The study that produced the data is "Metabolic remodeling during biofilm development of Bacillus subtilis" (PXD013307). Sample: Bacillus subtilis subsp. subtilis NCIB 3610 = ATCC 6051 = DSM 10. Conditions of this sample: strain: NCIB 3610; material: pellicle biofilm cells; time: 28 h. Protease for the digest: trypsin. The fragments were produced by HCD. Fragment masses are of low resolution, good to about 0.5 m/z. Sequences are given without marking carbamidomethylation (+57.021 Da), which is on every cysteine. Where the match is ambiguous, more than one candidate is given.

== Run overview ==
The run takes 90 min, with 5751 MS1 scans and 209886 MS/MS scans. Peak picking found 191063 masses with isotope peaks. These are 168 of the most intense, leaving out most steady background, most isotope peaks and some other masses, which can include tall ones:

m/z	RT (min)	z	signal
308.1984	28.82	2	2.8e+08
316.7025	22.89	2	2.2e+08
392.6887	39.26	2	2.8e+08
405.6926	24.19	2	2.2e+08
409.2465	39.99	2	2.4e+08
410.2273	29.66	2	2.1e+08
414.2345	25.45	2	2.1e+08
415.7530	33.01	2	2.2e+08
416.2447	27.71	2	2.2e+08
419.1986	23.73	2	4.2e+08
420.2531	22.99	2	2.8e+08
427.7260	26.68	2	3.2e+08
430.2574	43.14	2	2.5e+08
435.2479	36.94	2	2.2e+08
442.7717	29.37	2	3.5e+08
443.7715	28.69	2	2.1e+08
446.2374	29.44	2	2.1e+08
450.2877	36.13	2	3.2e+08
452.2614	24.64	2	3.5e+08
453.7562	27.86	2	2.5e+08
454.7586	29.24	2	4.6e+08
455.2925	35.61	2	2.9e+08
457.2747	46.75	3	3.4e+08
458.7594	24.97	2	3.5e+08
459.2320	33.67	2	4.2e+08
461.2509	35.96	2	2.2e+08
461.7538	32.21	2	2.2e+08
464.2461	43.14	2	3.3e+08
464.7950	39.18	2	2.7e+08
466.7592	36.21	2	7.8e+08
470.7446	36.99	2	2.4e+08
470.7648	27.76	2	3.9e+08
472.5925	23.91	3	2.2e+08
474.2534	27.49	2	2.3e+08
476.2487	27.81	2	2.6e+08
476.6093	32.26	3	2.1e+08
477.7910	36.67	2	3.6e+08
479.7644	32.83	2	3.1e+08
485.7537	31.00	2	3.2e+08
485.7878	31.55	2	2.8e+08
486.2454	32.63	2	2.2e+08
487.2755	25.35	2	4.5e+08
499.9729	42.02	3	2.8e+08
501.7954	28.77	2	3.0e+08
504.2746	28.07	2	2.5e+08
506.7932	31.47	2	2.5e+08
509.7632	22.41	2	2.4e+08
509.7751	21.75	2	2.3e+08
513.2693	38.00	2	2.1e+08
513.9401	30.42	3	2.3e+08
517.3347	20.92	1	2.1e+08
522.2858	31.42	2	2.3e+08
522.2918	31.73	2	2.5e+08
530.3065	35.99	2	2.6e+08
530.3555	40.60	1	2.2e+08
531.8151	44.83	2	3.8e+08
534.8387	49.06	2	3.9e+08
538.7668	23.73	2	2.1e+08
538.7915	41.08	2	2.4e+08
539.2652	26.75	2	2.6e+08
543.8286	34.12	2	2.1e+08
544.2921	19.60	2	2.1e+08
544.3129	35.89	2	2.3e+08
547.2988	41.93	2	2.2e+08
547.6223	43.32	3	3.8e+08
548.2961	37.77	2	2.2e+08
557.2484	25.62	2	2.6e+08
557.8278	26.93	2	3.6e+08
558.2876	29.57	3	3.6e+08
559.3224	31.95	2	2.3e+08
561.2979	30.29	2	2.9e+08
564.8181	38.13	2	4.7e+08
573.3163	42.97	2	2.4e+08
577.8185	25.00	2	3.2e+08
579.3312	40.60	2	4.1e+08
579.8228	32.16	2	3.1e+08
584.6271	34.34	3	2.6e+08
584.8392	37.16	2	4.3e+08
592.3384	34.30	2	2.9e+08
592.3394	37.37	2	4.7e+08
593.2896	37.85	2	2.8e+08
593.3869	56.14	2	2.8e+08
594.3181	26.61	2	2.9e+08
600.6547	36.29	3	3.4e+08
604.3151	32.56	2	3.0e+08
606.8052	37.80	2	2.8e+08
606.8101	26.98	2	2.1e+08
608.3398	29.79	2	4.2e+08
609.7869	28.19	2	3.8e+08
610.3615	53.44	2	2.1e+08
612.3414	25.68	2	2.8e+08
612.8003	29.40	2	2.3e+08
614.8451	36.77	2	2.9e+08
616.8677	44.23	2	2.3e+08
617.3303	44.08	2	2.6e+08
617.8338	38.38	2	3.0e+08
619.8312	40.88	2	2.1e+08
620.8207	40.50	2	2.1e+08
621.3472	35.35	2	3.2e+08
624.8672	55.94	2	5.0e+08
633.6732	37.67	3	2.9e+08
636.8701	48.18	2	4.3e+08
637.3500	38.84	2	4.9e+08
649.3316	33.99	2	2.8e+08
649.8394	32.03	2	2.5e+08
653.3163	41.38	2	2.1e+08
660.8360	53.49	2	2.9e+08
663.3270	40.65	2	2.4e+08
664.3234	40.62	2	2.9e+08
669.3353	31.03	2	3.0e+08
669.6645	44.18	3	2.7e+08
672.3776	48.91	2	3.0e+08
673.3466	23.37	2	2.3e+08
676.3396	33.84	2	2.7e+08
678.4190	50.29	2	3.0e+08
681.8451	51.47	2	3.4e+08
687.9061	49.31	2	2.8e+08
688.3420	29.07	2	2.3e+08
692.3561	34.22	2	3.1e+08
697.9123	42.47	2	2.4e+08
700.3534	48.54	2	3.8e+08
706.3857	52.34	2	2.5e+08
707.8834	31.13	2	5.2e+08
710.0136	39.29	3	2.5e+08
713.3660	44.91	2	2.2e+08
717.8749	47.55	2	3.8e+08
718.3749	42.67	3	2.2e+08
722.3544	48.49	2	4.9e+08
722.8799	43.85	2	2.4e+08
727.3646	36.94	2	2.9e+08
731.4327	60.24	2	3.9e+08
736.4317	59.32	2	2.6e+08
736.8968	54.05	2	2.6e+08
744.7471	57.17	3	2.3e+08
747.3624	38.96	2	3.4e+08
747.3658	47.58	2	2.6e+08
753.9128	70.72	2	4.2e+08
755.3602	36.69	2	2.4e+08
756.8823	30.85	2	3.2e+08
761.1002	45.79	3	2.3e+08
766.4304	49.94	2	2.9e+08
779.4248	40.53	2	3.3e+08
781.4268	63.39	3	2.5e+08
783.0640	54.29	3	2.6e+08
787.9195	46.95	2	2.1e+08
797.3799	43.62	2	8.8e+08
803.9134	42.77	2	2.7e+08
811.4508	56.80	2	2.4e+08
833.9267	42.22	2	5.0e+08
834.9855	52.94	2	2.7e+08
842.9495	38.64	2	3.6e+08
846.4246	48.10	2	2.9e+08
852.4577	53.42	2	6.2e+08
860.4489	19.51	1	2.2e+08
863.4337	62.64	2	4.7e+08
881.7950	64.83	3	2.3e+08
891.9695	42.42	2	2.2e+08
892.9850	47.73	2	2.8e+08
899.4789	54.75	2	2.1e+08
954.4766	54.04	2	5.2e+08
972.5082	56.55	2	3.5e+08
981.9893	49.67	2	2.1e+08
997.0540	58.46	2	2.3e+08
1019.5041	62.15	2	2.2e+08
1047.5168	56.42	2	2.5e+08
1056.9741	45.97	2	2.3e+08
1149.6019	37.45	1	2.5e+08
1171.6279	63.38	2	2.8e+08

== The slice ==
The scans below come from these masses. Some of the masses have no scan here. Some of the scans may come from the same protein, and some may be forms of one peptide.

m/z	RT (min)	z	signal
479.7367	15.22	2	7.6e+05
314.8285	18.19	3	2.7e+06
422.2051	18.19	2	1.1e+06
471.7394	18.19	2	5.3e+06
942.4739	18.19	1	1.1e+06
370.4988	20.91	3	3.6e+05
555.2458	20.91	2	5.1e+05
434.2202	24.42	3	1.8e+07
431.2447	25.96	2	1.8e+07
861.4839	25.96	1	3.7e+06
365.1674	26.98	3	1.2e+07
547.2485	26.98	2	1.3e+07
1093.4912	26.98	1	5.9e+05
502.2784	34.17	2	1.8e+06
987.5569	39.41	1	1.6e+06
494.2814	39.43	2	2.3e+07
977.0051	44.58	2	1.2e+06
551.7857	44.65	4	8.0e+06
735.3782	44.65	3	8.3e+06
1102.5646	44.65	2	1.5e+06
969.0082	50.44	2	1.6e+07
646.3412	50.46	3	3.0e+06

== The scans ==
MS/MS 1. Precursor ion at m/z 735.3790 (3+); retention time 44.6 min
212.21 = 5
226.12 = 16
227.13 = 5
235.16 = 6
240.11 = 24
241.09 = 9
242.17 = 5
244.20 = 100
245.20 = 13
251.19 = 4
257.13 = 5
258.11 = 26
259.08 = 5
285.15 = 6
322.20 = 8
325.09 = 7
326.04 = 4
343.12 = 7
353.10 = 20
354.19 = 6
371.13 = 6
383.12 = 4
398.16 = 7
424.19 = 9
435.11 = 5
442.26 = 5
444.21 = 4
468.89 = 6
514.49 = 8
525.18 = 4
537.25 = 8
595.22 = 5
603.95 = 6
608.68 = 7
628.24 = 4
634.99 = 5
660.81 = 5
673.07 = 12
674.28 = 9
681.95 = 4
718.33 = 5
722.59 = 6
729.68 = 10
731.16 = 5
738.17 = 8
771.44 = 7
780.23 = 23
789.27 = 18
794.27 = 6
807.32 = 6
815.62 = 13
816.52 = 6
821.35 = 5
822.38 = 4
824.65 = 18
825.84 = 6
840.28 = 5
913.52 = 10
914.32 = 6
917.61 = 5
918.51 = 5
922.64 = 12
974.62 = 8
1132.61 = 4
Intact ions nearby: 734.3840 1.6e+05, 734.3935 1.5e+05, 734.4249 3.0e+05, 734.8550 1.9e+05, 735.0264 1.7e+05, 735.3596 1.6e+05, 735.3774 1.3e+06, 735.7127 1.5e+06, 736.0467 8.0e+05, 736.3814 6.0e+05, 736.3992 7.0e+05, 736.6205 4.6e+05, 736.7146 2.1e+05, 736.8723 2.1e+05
Call: EQLALHFPHCEVDALTVPK [99%]
Fragment annotation: 226.12 y2-H2O, 240.11 b2-H2O, 244.20 y2, 258.11 b2, 353.10 b3-H2O, 371.13 b3, 424.19 b4-H2O, 442.26 b4, 444.21 y4, 537.25 b9++ or b5-H2O, 634.99 y11++, 673.07 b11-H2O++, 681.95 b11++, 729.68 precursor-H2O+++, 780.23 b13-H2O++ or b13-NH3++, 789.27 b13++, 815.62 b14-H2O++, 821.35 b7-H2O, 824.65 b14++, 917.61 y16++, 918.51 b8-H2O, 922.64 b16-H2O++

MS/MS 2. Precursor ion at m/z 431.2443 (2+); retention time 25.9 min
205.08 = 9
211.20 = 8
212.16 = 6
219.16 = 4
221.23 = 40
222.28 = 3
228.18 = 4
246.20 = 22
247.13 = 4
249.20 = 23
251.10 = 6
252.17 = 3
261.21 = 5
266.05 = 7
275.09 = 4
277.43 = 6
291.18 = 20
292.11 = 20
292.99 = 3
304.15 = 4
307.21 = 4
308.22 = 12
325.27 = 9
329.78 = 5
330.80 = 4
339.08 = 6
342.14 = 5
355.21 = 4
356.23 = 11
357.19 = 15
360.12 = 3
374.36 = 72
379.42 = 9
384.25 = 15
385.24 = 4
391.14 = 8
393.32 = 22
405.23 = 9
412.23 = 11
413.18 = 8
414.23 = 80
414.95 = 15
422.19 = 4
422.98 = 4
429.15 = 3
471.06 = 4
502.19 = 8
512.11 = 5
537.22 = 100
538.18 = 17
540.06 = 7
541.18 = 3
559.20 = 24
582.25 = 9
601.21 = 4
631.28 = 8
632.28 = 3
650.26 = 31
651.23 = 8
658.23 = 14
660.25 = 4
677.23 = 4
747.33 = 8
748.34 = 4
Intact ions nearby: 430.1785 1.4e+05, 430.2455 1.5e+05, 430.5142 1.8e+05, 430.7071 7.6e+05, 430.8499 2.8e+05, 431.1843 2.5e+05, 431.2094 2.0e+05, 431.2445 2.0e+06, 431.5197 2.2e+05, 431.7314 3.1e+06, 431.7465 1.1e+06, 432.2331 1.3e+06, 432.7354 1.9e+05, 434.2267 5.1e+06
Call: NPLYQVK [99%]
Fragment annotation: 228.18 y2-H2O, 246.20 y2, 307.21 b3-H2O, 308.22 b3-NH3, 325.27 b3, 356.23 y3-H2O, 357.19 y3-NH3, 374.36 y3 or y6++, 537.22 y4, 538.18 y4 iso1, 650.26 y5, 651.23 y5 iso1, 747.33 y6, 748.34 y6 iso1

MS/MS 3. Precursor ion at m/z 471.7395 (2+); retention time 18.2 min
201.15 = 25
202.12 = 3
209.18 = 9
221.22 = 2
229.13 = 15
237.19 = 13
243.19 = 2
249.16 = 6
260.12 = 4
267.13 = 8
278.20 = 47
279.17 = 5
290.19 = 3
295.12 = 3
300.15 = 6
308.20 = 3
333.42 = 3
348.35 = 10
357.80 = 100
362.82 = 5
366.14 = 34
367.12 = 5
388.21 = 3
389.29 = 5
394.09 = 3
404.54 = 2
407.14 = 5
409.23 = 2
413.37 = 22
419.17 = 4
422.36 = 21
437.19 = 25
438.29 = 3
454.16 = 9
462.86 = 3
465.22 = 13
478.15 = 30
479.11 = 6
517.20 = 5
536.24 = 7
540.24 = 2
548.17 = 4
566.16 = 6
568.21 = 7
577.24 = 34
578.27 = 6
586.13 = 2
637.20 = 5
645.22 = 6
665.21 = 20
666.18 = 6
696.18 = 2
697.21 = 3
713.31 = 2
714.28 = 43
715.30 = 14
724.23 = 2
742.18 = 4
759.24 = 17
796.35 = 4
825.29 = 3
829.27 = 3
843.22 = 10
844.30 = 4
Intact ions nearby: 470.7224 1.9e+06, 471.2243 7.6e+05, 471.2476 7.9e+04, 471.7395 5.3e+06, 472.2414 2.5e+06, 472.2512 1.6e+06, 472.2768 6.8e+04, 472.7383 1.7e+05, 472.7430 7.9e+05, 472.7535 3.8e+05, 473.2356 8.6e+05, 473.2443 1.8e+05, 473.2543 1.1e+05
Call: VEHVAEMK [99%]
Fragment annotation: 201.15 a2, 229.13 b2, 260.12 y2-H2O, 278.20 y2, 357.80 y6++, 366.14 b3, 367.12 b3 iso1, 407.14 y3, 413.37 y7-H2O++, 422.36 y7++, 437.19 a4, 465.22 b4, 478.15 y4, 479.11 y4 iso1, 536.24 b5, 577.24 y5, 578.27 y5 iso1, 665.21 b6, 666.18 b6 iso1, 714.28 y6, 715.30 y6 iso1, 796.35 b7, 825.29 y7-H2O, 843.22 y7, 844.30 y7 iso1

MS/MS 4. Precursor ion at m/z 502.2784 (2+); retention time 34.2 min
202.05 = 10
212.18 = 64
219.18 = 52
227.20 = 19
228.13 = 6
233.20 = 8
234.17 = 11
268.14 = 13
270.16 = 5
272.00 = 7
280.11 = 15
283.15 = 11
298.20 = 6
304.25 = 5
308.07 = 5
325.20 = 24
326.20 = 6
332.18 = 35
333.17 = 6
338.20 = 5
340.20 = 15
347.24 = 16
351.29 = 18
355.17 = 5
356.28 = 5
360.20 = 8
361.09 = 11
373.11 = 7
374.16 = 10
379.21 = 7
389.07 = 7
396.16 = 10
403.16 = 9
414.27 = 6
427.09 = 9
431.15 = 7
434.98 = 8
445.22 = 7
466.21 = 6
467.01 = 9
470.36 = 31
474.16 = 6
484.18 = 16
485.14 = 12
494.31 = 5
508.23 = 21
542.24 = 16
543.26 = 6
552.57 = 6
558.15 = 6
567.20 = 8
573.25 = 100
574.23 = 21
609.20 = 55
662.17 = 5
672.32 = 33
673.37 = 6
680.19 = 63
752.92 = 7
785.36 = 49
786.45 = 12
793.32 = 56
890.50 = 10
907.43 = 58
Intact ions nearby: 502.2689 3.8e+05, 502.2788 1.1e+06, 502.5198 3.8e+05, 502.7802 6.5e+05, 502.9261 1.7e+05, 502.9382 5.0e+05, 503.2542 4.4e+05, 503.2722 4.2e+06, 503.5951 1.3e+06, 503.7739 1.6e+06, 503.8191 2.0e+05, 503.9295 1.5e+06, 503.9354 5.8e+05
Call: AM[+15.9949]LVPELSK [99%]
Fragment annotation: 202.05 b2-NH3, 219.18 b2, 234.17 y2, 304.25 a3, 332.18 b3, 347.24 y3, 403.16 a4, 431.15 b4, 467.01 y8++, 573.25 y5, 574.23 y5 iso1, 672.32 y6, 673.37 y6 iso1, 785.36 y7, 786.45 y7 iso1

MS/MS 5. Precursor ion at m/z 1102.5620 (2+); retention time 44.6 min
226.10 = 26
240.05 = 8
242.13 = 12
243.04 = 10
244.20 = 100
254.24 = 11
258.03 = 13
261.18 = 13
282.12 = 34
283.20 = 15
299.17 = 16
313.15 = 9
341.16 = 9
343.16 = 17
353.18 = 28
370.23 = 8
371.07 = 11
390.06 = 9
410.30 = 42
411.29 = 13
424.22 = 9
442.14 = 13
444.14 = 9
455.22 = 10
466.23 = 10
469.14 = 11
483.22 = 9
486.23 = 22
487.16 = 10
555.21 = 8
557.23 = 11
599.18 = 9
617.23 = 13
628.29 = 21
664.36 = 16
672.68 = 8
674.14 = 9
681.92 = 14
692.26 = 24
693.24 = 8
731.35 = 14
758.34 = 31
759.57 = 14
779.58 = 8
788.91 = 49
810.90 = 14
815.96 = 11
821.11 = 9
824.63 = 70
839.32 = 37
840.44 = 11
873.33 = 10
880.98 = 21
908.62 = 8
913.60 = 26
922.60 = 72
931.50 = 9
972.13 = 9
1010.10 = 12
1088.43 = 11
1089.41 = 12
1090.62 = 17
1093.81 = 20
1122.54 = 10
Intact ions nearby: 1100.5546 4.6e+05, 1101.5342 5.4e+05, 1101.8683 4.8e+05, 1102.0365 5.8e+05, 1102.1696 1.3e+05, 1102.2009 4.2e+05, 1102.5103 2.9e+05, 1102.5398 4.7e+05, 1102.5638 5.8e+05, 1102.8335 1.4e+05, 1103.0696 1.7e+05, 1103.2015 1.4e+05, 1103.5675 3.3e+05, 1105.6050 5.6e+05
The same neutral mass as scan 1, at another charge and at about the same time. Shared peaks include scan 1's b2, b3, b4, b13++, y2 and y4.
Call: EQLALHFPHCEVDALTVPK [99%]
Fragment annotation: 226.10 y2-H2O, 240.05 b2-H2O, 244.20 y2, 258.03 b2, 343.16 y3, 353.18 b3-H2O, 371.07 b3, 424.22 b4-H2O, 442.14 b4, 444.14 y4, 486.23 y9++, 555.21 b5, 557.23 y5, 628.29 y6, 664.36 a6, 692.26 b6, 693.24 b6 iso1, 788.91 b13++, 839.32 b7, 840.44 b7 iso1

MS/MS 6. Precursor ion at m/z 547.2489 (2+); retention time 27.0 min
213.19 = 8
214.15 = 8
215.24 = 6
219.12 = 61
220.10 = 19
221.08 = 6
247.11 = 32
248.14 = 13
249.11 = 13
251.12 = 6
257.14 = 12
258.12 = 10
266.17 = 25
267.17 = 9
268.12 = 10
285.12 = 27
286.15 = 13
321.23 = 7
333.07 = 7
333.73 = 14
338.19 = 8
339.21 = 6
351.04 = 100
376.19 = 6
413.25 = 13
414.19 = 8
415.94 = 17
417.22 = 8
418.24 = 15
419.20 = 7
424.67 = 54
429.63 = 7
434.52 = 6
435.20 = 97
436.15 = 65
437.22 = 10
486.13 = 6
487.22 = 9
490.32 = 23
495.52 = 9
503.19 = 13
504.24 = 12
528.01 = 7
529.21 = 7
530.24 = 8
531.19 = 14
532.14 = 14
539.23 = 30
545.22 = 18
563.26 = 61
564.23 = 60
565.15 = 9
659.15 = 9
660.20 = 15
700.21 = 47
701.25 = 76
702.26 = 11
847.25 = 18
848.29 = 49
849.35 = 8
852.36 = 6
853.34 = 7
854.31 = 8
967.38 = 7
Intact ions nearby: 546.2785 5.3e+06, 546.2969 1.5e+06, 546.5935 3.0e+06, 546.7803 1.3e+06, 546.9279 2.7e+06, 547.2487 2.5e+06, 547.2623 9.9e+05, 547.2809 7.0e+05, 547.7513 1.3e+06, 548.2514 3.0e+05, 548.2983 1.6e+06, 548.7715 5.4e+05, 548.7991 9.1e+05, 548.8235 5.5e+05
Call: DMFHQPYR [99%]
Fragment annotation: 219.12 a2, 247.11 b2, 338.19 y2, 351.04 y5++, 376.19 b3-H2O, 417.22 y3-H2O, 424.67 y6++, 435.20 y3, 503.19 a4, 531.19 b4, 563.26 y4, 659.15 b5, 700.21 y5, 847.25 y6

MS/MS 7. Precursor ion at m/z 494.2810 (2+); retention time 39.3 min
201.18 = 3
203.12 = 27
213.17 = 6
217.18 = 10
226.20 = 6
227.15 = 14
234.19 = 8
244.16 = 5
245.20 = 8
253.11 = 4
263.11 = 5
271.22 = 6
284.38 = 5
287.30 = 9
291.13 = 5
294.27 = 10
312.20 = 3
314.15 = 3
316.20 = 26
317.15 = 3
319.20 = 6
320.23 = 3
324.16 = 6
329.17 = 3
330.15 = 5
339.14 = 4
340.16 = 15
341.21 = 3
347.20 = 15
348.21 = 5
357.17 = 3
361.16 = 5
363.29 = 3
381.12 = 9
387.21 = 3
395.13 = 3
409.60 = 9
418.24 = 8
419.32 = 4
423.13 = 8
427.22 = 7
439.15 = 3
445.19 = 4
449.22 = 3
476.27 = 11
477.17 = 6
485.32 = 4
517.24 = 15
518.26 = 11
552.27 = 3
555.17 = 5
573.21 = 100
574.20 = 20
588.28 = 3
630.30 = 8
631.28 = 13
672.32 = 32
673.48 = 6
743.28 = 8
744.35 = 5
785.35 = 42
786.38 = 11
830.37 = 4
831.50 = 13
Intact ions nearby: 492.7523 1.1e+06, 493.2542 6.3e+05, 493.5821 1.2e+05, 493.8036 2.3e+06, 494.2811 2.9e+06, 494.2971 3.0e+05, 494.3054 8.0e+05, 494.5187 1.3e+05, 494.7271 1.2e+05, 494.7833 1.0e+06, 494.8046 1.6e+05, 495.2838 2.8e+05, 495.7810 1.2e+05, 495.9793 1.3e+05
Compared with scan 4, this peptide measures about 15.99 Da lighter. The peaks in common include that scan's y2, y3, y5, y6 and y7. Shifted by that mass: that scan's b2 to 203.12, b3 to 316.20.
Call: AMLVPELSK [99%]
Fragment annotation: 203.12 b2, 217.18 y2-NH3, 234.19 y2, 287.30 y5++, 316.20 b3, 329.17 y3-H2O, 330.15 y3-NH3, 347.20 y3, 476.27 y4, 573.21 y5, 574.20 y5 iso1, 672.32 y6, 673.48 y6 iso1, 785.35 y7, 786.38 y7 iso1

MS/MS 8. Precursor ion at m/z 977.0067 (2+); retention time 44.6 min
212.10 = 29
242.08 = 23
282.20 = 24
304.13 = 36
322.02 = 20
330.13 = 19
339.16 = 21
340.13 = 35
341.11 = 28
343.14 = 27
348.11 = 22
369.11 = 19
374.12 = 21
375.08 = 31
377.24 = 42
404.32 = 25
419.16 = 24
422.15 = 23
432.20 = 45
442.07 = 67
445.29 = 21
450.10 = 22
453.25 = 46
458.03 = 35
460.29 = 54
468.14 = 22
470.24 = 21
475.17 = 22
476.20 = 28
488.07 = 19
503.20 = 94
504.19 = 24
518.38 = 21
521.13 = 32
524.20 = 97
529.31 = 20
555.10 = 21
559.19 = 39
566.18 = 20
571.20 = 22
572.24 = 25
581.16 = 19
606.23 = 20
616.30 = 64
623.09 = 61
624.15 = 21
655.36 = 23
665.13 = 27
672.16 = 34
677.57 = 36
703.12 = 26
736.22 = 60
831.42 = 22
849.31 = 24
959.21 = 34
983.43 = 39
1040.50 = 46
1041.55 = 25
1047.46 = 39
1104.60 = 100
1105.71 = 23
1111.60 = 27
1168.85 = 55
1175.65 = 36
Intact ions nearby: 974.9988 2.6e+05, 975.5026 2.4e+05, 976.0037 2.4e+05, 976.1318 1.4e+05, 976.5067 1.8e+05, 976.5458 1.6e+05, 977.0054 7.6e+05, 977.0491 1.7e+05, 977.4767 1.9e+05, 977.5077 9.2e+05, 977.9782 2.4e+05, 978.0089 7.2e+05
Call: GAYGTALSGAGPTILVM[+15.9949]TEK [99%]
Fragment annotation: 377.24 y3, 422.15 a5, 432.20 b5-H2O, 450.10 b5, 503.20 b6-H2O, 504.19 b6-H2O iso1, 521.13 b6, 524.20 y4, 606.23 a7 or y5-NH3, 616.30 b7-H2O, 623.09 y5, 624.15 y5 iso1, 736.22 y6, 849.31 b10 or y7, 1047.46 y9, 1104.60 y10, 1105.71 y10 iso1, 1175.65 y11

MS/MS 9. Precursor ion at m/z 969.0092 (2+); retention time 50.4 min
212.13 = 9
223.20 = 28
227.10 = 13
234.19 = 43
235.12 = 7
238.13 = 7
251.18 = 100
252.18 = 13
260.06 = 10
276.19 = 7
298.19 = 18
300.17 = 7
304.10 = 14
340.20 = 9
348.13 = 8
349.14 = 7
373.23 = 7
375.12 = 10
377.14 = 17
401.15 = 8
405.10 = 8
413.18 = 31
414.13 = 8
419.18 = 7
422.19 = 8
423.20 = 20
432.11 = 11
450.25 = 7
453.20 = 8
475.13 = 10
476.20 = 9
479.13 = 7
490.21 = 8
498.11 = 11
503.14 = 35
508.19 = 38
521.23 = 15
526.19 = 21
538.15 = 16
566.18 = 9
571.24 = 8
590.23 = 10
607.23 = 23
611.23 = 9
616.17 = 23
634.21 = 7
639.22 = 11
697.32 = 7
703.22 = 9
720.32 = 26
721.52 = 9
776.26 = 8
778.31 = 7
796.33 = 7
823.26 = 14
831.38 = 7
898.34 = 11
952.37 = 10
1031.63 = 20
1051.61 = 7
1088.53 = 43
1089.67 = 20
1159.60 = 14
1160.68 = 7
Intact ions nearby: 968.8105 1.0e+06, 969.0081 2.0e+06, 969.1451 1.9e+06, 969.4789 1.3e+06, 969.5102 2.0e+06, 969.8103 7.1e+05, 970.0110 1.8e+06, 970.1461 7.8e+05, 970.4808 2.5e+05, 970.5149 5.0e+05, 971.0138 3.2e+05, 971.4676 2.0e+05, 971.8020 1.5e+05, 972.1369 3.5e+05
Against scan 8, the neutral mass is about 16.00 Da lighter. Recurring here: that scan's b5, b6 and y3. Shifted by that mass: that scan's y4 to 508.19, y5 to 607.23, y6 to 720.32, y9 to 1031.63, y10 to 1088.53.
Call: GAYGTALSGAGPTILVMTEK [99%]
Fragment annotation: 276.19 y2, 349.14 b4, 377.14 y3, 422.19 a5, 432.11 b5-H2O, 450.25 b5, 490.21 y4-H2O, 503.14 b6-H2O, 508.19 y4, 521.23 b6, 571.24 y11-H2O++, 590.23 y5-NH3, 607.23 y5, 616.17 b7-H2O, 634.21 b7, 703.22 b8-H2O, 720.32 y6, 778.31 b9, 831.38 b10-H2O, 1031.63 y9, 1088.53 y10, 1089.67 y10 iso1, 1159.60 y11, 1160.68 y11 iso1

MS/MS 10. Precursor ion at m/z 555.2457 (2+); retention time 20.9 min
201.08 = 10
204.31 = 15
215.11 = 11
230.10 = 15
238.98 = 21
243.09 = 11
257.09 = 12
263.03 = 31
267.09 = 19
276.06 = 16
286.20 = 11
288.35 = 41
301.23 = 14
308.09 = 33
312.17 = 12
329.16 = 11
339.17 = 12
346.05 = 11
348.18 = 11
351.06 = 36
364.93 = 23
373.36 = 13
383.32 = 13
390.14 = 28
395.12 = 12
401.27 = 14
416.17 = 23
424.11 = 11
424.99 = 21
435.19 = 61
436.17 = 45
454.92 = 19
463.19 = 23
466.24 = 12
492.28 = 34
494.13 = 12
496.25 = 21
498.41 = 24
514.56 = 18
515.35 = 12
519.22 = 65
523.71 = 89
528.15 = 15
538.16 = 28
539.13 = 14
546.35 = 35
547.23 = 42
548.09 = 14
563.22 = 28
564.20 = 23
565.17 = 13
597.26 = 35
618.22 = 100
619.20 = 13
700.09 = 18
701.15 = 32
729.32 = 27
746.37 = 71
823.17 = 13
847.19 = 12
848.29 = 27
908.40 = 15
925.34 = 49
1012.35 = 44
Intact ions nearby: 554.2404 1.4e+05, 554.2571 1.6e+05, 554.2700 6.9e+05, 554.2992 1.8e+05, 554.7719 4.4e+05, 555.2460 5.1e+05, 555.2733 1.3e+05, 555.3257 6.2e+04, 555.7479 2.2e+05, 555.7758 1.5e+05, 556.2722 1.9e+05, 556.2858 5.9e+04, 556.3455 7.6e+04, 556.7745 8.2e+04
Against scan 6, the neutral mass is about 15.99 Da heavier. Recurring here: scan 6's y3, y4, y5++ and y6. Moved by the same mass: scan 6's b2 to 263.03, b4 to 547.23.
Call: DM[+15.9949]FHQPYR [90%]
Fragment annotation: 263.03 b2, 351.06 y5++, 435.19 y3, 546.35 precursor-H2O++, 547.23 b4, 548.09 b4 iso1, 563.22 y4, 847.19 y6

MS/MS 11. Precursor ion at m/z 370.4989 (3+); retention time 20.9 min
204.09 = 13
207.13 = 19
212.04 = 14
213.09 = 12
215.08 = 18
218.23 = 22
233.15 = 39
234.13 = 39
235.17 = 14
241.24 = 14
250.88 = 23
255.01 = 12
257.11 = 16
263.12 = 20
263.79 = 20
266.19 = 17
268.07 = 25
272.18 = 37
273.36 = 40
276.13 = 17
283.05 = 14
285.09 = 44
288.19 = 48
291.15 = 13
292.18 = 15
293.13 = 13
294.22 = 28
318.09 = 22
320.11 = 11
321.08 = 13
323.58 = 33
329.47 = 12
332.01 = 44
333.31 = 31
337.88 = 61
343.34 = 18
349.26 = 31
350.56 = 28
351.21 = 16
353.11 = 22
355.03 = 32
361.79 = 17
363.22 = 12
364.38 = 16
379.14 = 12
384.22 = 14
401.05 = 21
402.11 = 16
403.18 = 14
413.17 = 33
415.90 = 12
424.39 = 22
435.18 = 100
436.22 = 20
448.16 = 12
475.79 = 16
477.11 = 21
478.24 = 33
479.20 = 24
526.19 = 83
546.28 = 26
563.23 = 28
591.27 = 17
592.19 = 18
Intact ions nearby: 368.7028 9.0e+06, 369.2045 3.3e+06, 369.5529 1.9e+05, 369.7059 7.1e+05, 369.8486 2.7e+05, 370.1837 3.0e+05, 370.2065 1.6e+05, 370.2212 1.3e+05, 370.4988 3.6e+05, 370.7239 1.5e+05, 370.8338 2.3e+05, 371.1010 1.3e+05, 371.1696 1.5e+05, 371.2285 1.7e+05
Same neutral mass as scan 10, at another charge and at about the same time. Shared peaks include scan 10's b2, y3 and y4.
Call: DM[+15.9949]FHQPYR [95%]
Fragment annotation: 263.12 b2, 424.39 y6++, 435.18 y3, 436.22 y3 iso1, 563.23 y4

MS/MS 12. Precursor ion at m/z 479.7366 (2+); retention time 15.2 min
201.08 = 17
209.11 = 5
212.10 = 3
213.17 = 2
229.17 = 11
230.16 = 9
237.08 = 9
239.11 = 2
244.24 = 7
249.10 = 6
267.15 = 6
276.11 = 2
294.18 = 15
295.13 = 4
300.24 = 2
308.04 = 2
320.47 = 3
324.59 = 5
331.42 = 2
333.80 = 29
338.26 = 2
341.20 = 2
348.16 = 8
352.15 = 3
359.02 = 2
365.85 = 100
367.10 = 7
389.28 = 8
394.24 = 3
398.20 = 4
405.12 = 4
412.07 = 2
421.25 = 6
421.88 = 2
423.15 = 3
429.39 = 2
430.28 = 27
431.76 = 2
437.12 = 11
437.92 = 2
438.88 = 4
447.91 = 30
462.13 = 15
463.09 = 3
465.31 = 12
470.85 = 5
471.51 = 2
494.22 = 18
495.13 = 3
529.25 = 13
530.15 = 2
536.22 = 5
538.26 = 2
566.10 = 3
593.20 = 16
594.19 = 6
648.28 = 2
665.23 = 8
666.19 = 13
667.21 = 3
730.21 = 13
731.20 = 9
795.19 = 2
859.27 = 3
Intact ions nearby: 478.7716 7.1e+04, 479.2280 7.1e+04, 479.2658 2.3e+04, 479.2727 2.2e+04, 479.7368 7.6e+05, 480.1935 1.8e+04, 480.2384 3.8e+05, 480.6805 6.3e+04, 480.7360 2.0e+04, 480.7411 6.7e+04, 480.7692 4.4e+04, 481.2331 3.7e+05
Against scan 3, the neutral mass is about 15.99 Da heavier. The peaks in common include that scan's b2, b4, b5 and b6. Moved by the same mass: that scan's y2 to 294.18, y3 to 423.15, y4 to 494.22, y5 to 593.20, y6 to 730.21.
Call: VEHVAEM[+15.9949]K [99%]
Fragment annotation: 201.08 a2, 229.17 b2, 276.11 y2-H2O, 294.18 y2, 348.16 b3-H2O, 365.85 y6++, 405.12 y3-H2O, 423.15 y3, 430.28 y7++, 465.31 b4, 494.22 y4, 495.13 y4 iso1, 536.22 b5, 593.20 y5, 594.19 y5 iso1, 665.23 b6, 730.21 y6, 859.27 y7

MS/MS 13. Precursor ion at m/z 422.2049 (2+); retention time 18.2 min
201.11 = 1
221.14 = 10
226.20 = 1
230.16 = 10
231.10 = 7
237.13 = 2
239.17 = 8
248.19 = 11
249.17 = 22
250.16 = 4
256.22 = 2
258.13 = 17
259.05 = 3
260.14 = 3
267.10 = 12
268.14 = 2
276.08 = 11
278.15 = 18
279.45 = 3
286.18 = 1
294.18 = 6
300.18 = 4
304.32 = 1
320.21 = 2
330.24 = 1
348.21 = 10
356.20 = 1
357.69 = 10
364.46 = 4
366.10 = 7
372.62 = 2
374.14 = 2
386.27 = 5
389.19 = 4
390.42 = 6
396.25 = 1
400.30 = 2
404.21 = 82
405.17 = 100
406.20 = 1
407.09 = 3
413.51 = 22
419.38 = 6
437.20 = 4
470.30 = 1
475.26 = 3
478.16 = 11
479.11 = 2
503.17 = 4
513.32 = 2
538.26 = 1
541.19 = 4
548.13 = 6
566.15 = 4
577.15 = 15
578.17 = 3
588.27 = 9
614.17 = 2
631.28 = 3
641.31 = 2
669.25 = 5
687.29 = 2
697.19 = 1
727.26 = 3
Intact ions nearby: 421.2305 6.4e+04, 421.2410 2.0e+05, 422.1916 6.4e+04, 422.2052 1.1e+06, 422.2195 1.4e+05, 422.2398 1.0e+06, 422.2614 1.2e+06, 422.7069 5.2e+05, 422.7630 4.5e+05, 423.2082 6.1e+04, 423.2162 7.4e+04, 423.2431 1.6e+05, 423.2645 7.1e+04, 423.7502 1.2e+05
Against scan 3, the neutral mass is about 99.07 Da lighter. The two peak together, so the shorter may have broken off the longer in the ion source. Shared peaks include scan 3's y2, y3, y4, y5 and y6++. Moved by the same mass: that scan's b3 to 267.10 (b2 here), b4 to 366.10 (b3 here), b5 to 437.20 (b4 here), b6 to 566.15 (b5 here).
Call: EHVAEMK [99%]
Fragment annotation: 239.17 a2, 249.17 b2-H2O, 267.10 b2, 278.15 y2, 348.21 b3-H2O, 357.69 y6++, 366.10 b3, 389.19 y3-H2O, 407.09 y3, 437.20 b4, 478.16 y4, 479.11 y4 iso1, 548.13 b5-H2O, 566.15 b5, 577.15 y5, 578.17 y5 iso1

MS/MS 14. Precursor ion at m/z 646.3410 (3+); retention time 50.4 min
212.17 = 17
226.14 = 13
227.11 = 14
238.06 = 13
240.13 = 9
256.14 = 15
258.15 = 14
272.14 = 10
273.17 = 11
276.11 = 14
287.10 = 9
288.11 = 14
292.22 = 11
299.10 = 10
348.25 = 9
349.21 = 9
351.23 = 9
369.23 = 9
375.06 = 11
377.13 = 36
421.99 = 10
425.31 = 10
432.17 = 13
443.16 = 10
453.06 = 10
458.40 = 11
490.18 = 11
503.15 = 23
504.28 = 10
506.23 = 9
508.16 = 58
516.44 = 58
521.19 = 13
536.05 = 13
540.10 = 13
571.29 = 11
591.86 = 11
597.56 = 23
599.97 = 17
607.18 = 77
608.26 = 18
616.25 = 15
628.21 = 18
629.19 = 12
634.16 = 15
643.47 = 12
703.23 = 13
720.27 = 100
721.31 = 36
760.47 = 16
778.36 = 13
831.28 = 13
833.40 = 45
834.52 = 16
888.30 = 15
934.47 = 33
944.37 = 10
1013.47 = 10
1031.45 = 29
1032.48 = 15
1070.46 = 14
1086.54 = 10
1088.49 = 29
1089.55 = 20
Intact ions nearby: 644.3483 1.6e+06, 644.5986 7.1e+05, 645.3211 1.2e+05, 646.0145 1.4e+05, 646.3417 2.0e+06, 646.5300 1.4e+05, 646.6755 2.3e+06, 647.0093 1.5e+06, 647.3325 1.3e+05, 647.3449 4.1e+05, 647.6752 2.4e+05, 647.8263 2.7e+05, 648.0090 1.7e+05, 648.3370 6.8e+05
The same neutral mass as scan 9, at another charge and at about the same time. Recurring here: scan 9's b9, y2, y3, y4, y5, y6, y9 and y10.
Call: GAYGTALSGAGPTILVMTEK [99%]
Fragment annotation: 276.11 y2, 349.21 b4, 377.13 y3, 425.31 b10++, 490.18 y4-H2O, 503.15 b6-H2O, 504.28 b6-H2O iso1, 508.16 y4, 516.44 y9++, 521.19 b6, 607.18 y5, 608.26 y5 iso1, 616.25 b7-H2O, 634.16 b7, 703.23 b8-H2O or y6-NH3, 720.27 y6, 778.36 b9, 831.28 b10-H2O or b18++, 833.40 y7, 834.52 y7 iso1, 888.30 b11-H2O, 934.47 y8, 1013.47 y9-H2O, 1031.45 y9, 1032.48 y9 iso1, 1088.49 y10, 1089.55 y10 iso1

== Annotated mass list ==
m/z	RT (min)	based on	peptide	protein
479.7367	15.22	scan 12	VEHVAEM[+15.9949]K	thrB
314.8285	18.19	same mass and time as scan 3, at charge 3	VEHVAEMK	thrB
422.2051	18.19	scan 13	EHVAEMK	thrB
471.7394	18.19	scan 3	VEHVAEMK	thrB
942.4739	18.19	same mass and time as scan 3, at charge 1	VEHVAEMK	thrB
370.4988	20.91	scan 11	DM[+15.9949]FHQPYR	thrB
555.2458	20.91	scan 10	DM[+15.9949]FHQPYR	thrB
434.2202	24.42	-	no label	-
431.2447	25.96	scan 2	NPLYQVK	thrB
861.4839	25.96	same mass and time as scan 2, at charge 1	NPLYQVK	thrB
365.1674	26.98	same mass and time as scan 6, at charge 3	DMFHQPYR	thrB
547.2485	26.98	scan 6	DMFHQPYR	thrB
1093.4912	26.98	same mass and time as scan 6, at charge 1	DMFHQPYR	thrB
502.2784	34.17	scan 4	AM[+15.9949]LVPELSK	thrB
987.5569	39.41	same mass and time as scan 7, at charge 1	AMLVPELSK	thrB
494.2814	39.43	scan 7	AMLVPELSK	thrB
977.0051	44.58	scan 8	GAYGTALSGAGPTILVM[+15.9949]TEK	thrB
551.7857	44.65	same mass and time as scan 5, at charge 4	EQLALHFPHCEVDALTVPK	thrB
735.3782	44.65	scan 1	EQLALHFPHCEVDALTVPK	thrB
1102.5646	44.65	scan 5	EQLALHFPHCEVDALTVPK	thrB
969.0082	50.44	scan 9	GAYGTALSGAGPTILVMTEK	thrB
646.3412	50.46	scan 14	GAYGTALSGAGPTILVMTEK	thrB

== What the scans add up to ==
- Scans 1, 2, 3, 4, 5, 6, 7, 8, 9, 10, 11, 12, 13 and 14: 7 peptides of Homoserine kinase (thrB, P04948). These scans cover residues 223-267, 275-293 and 301-307 of its 309 residues.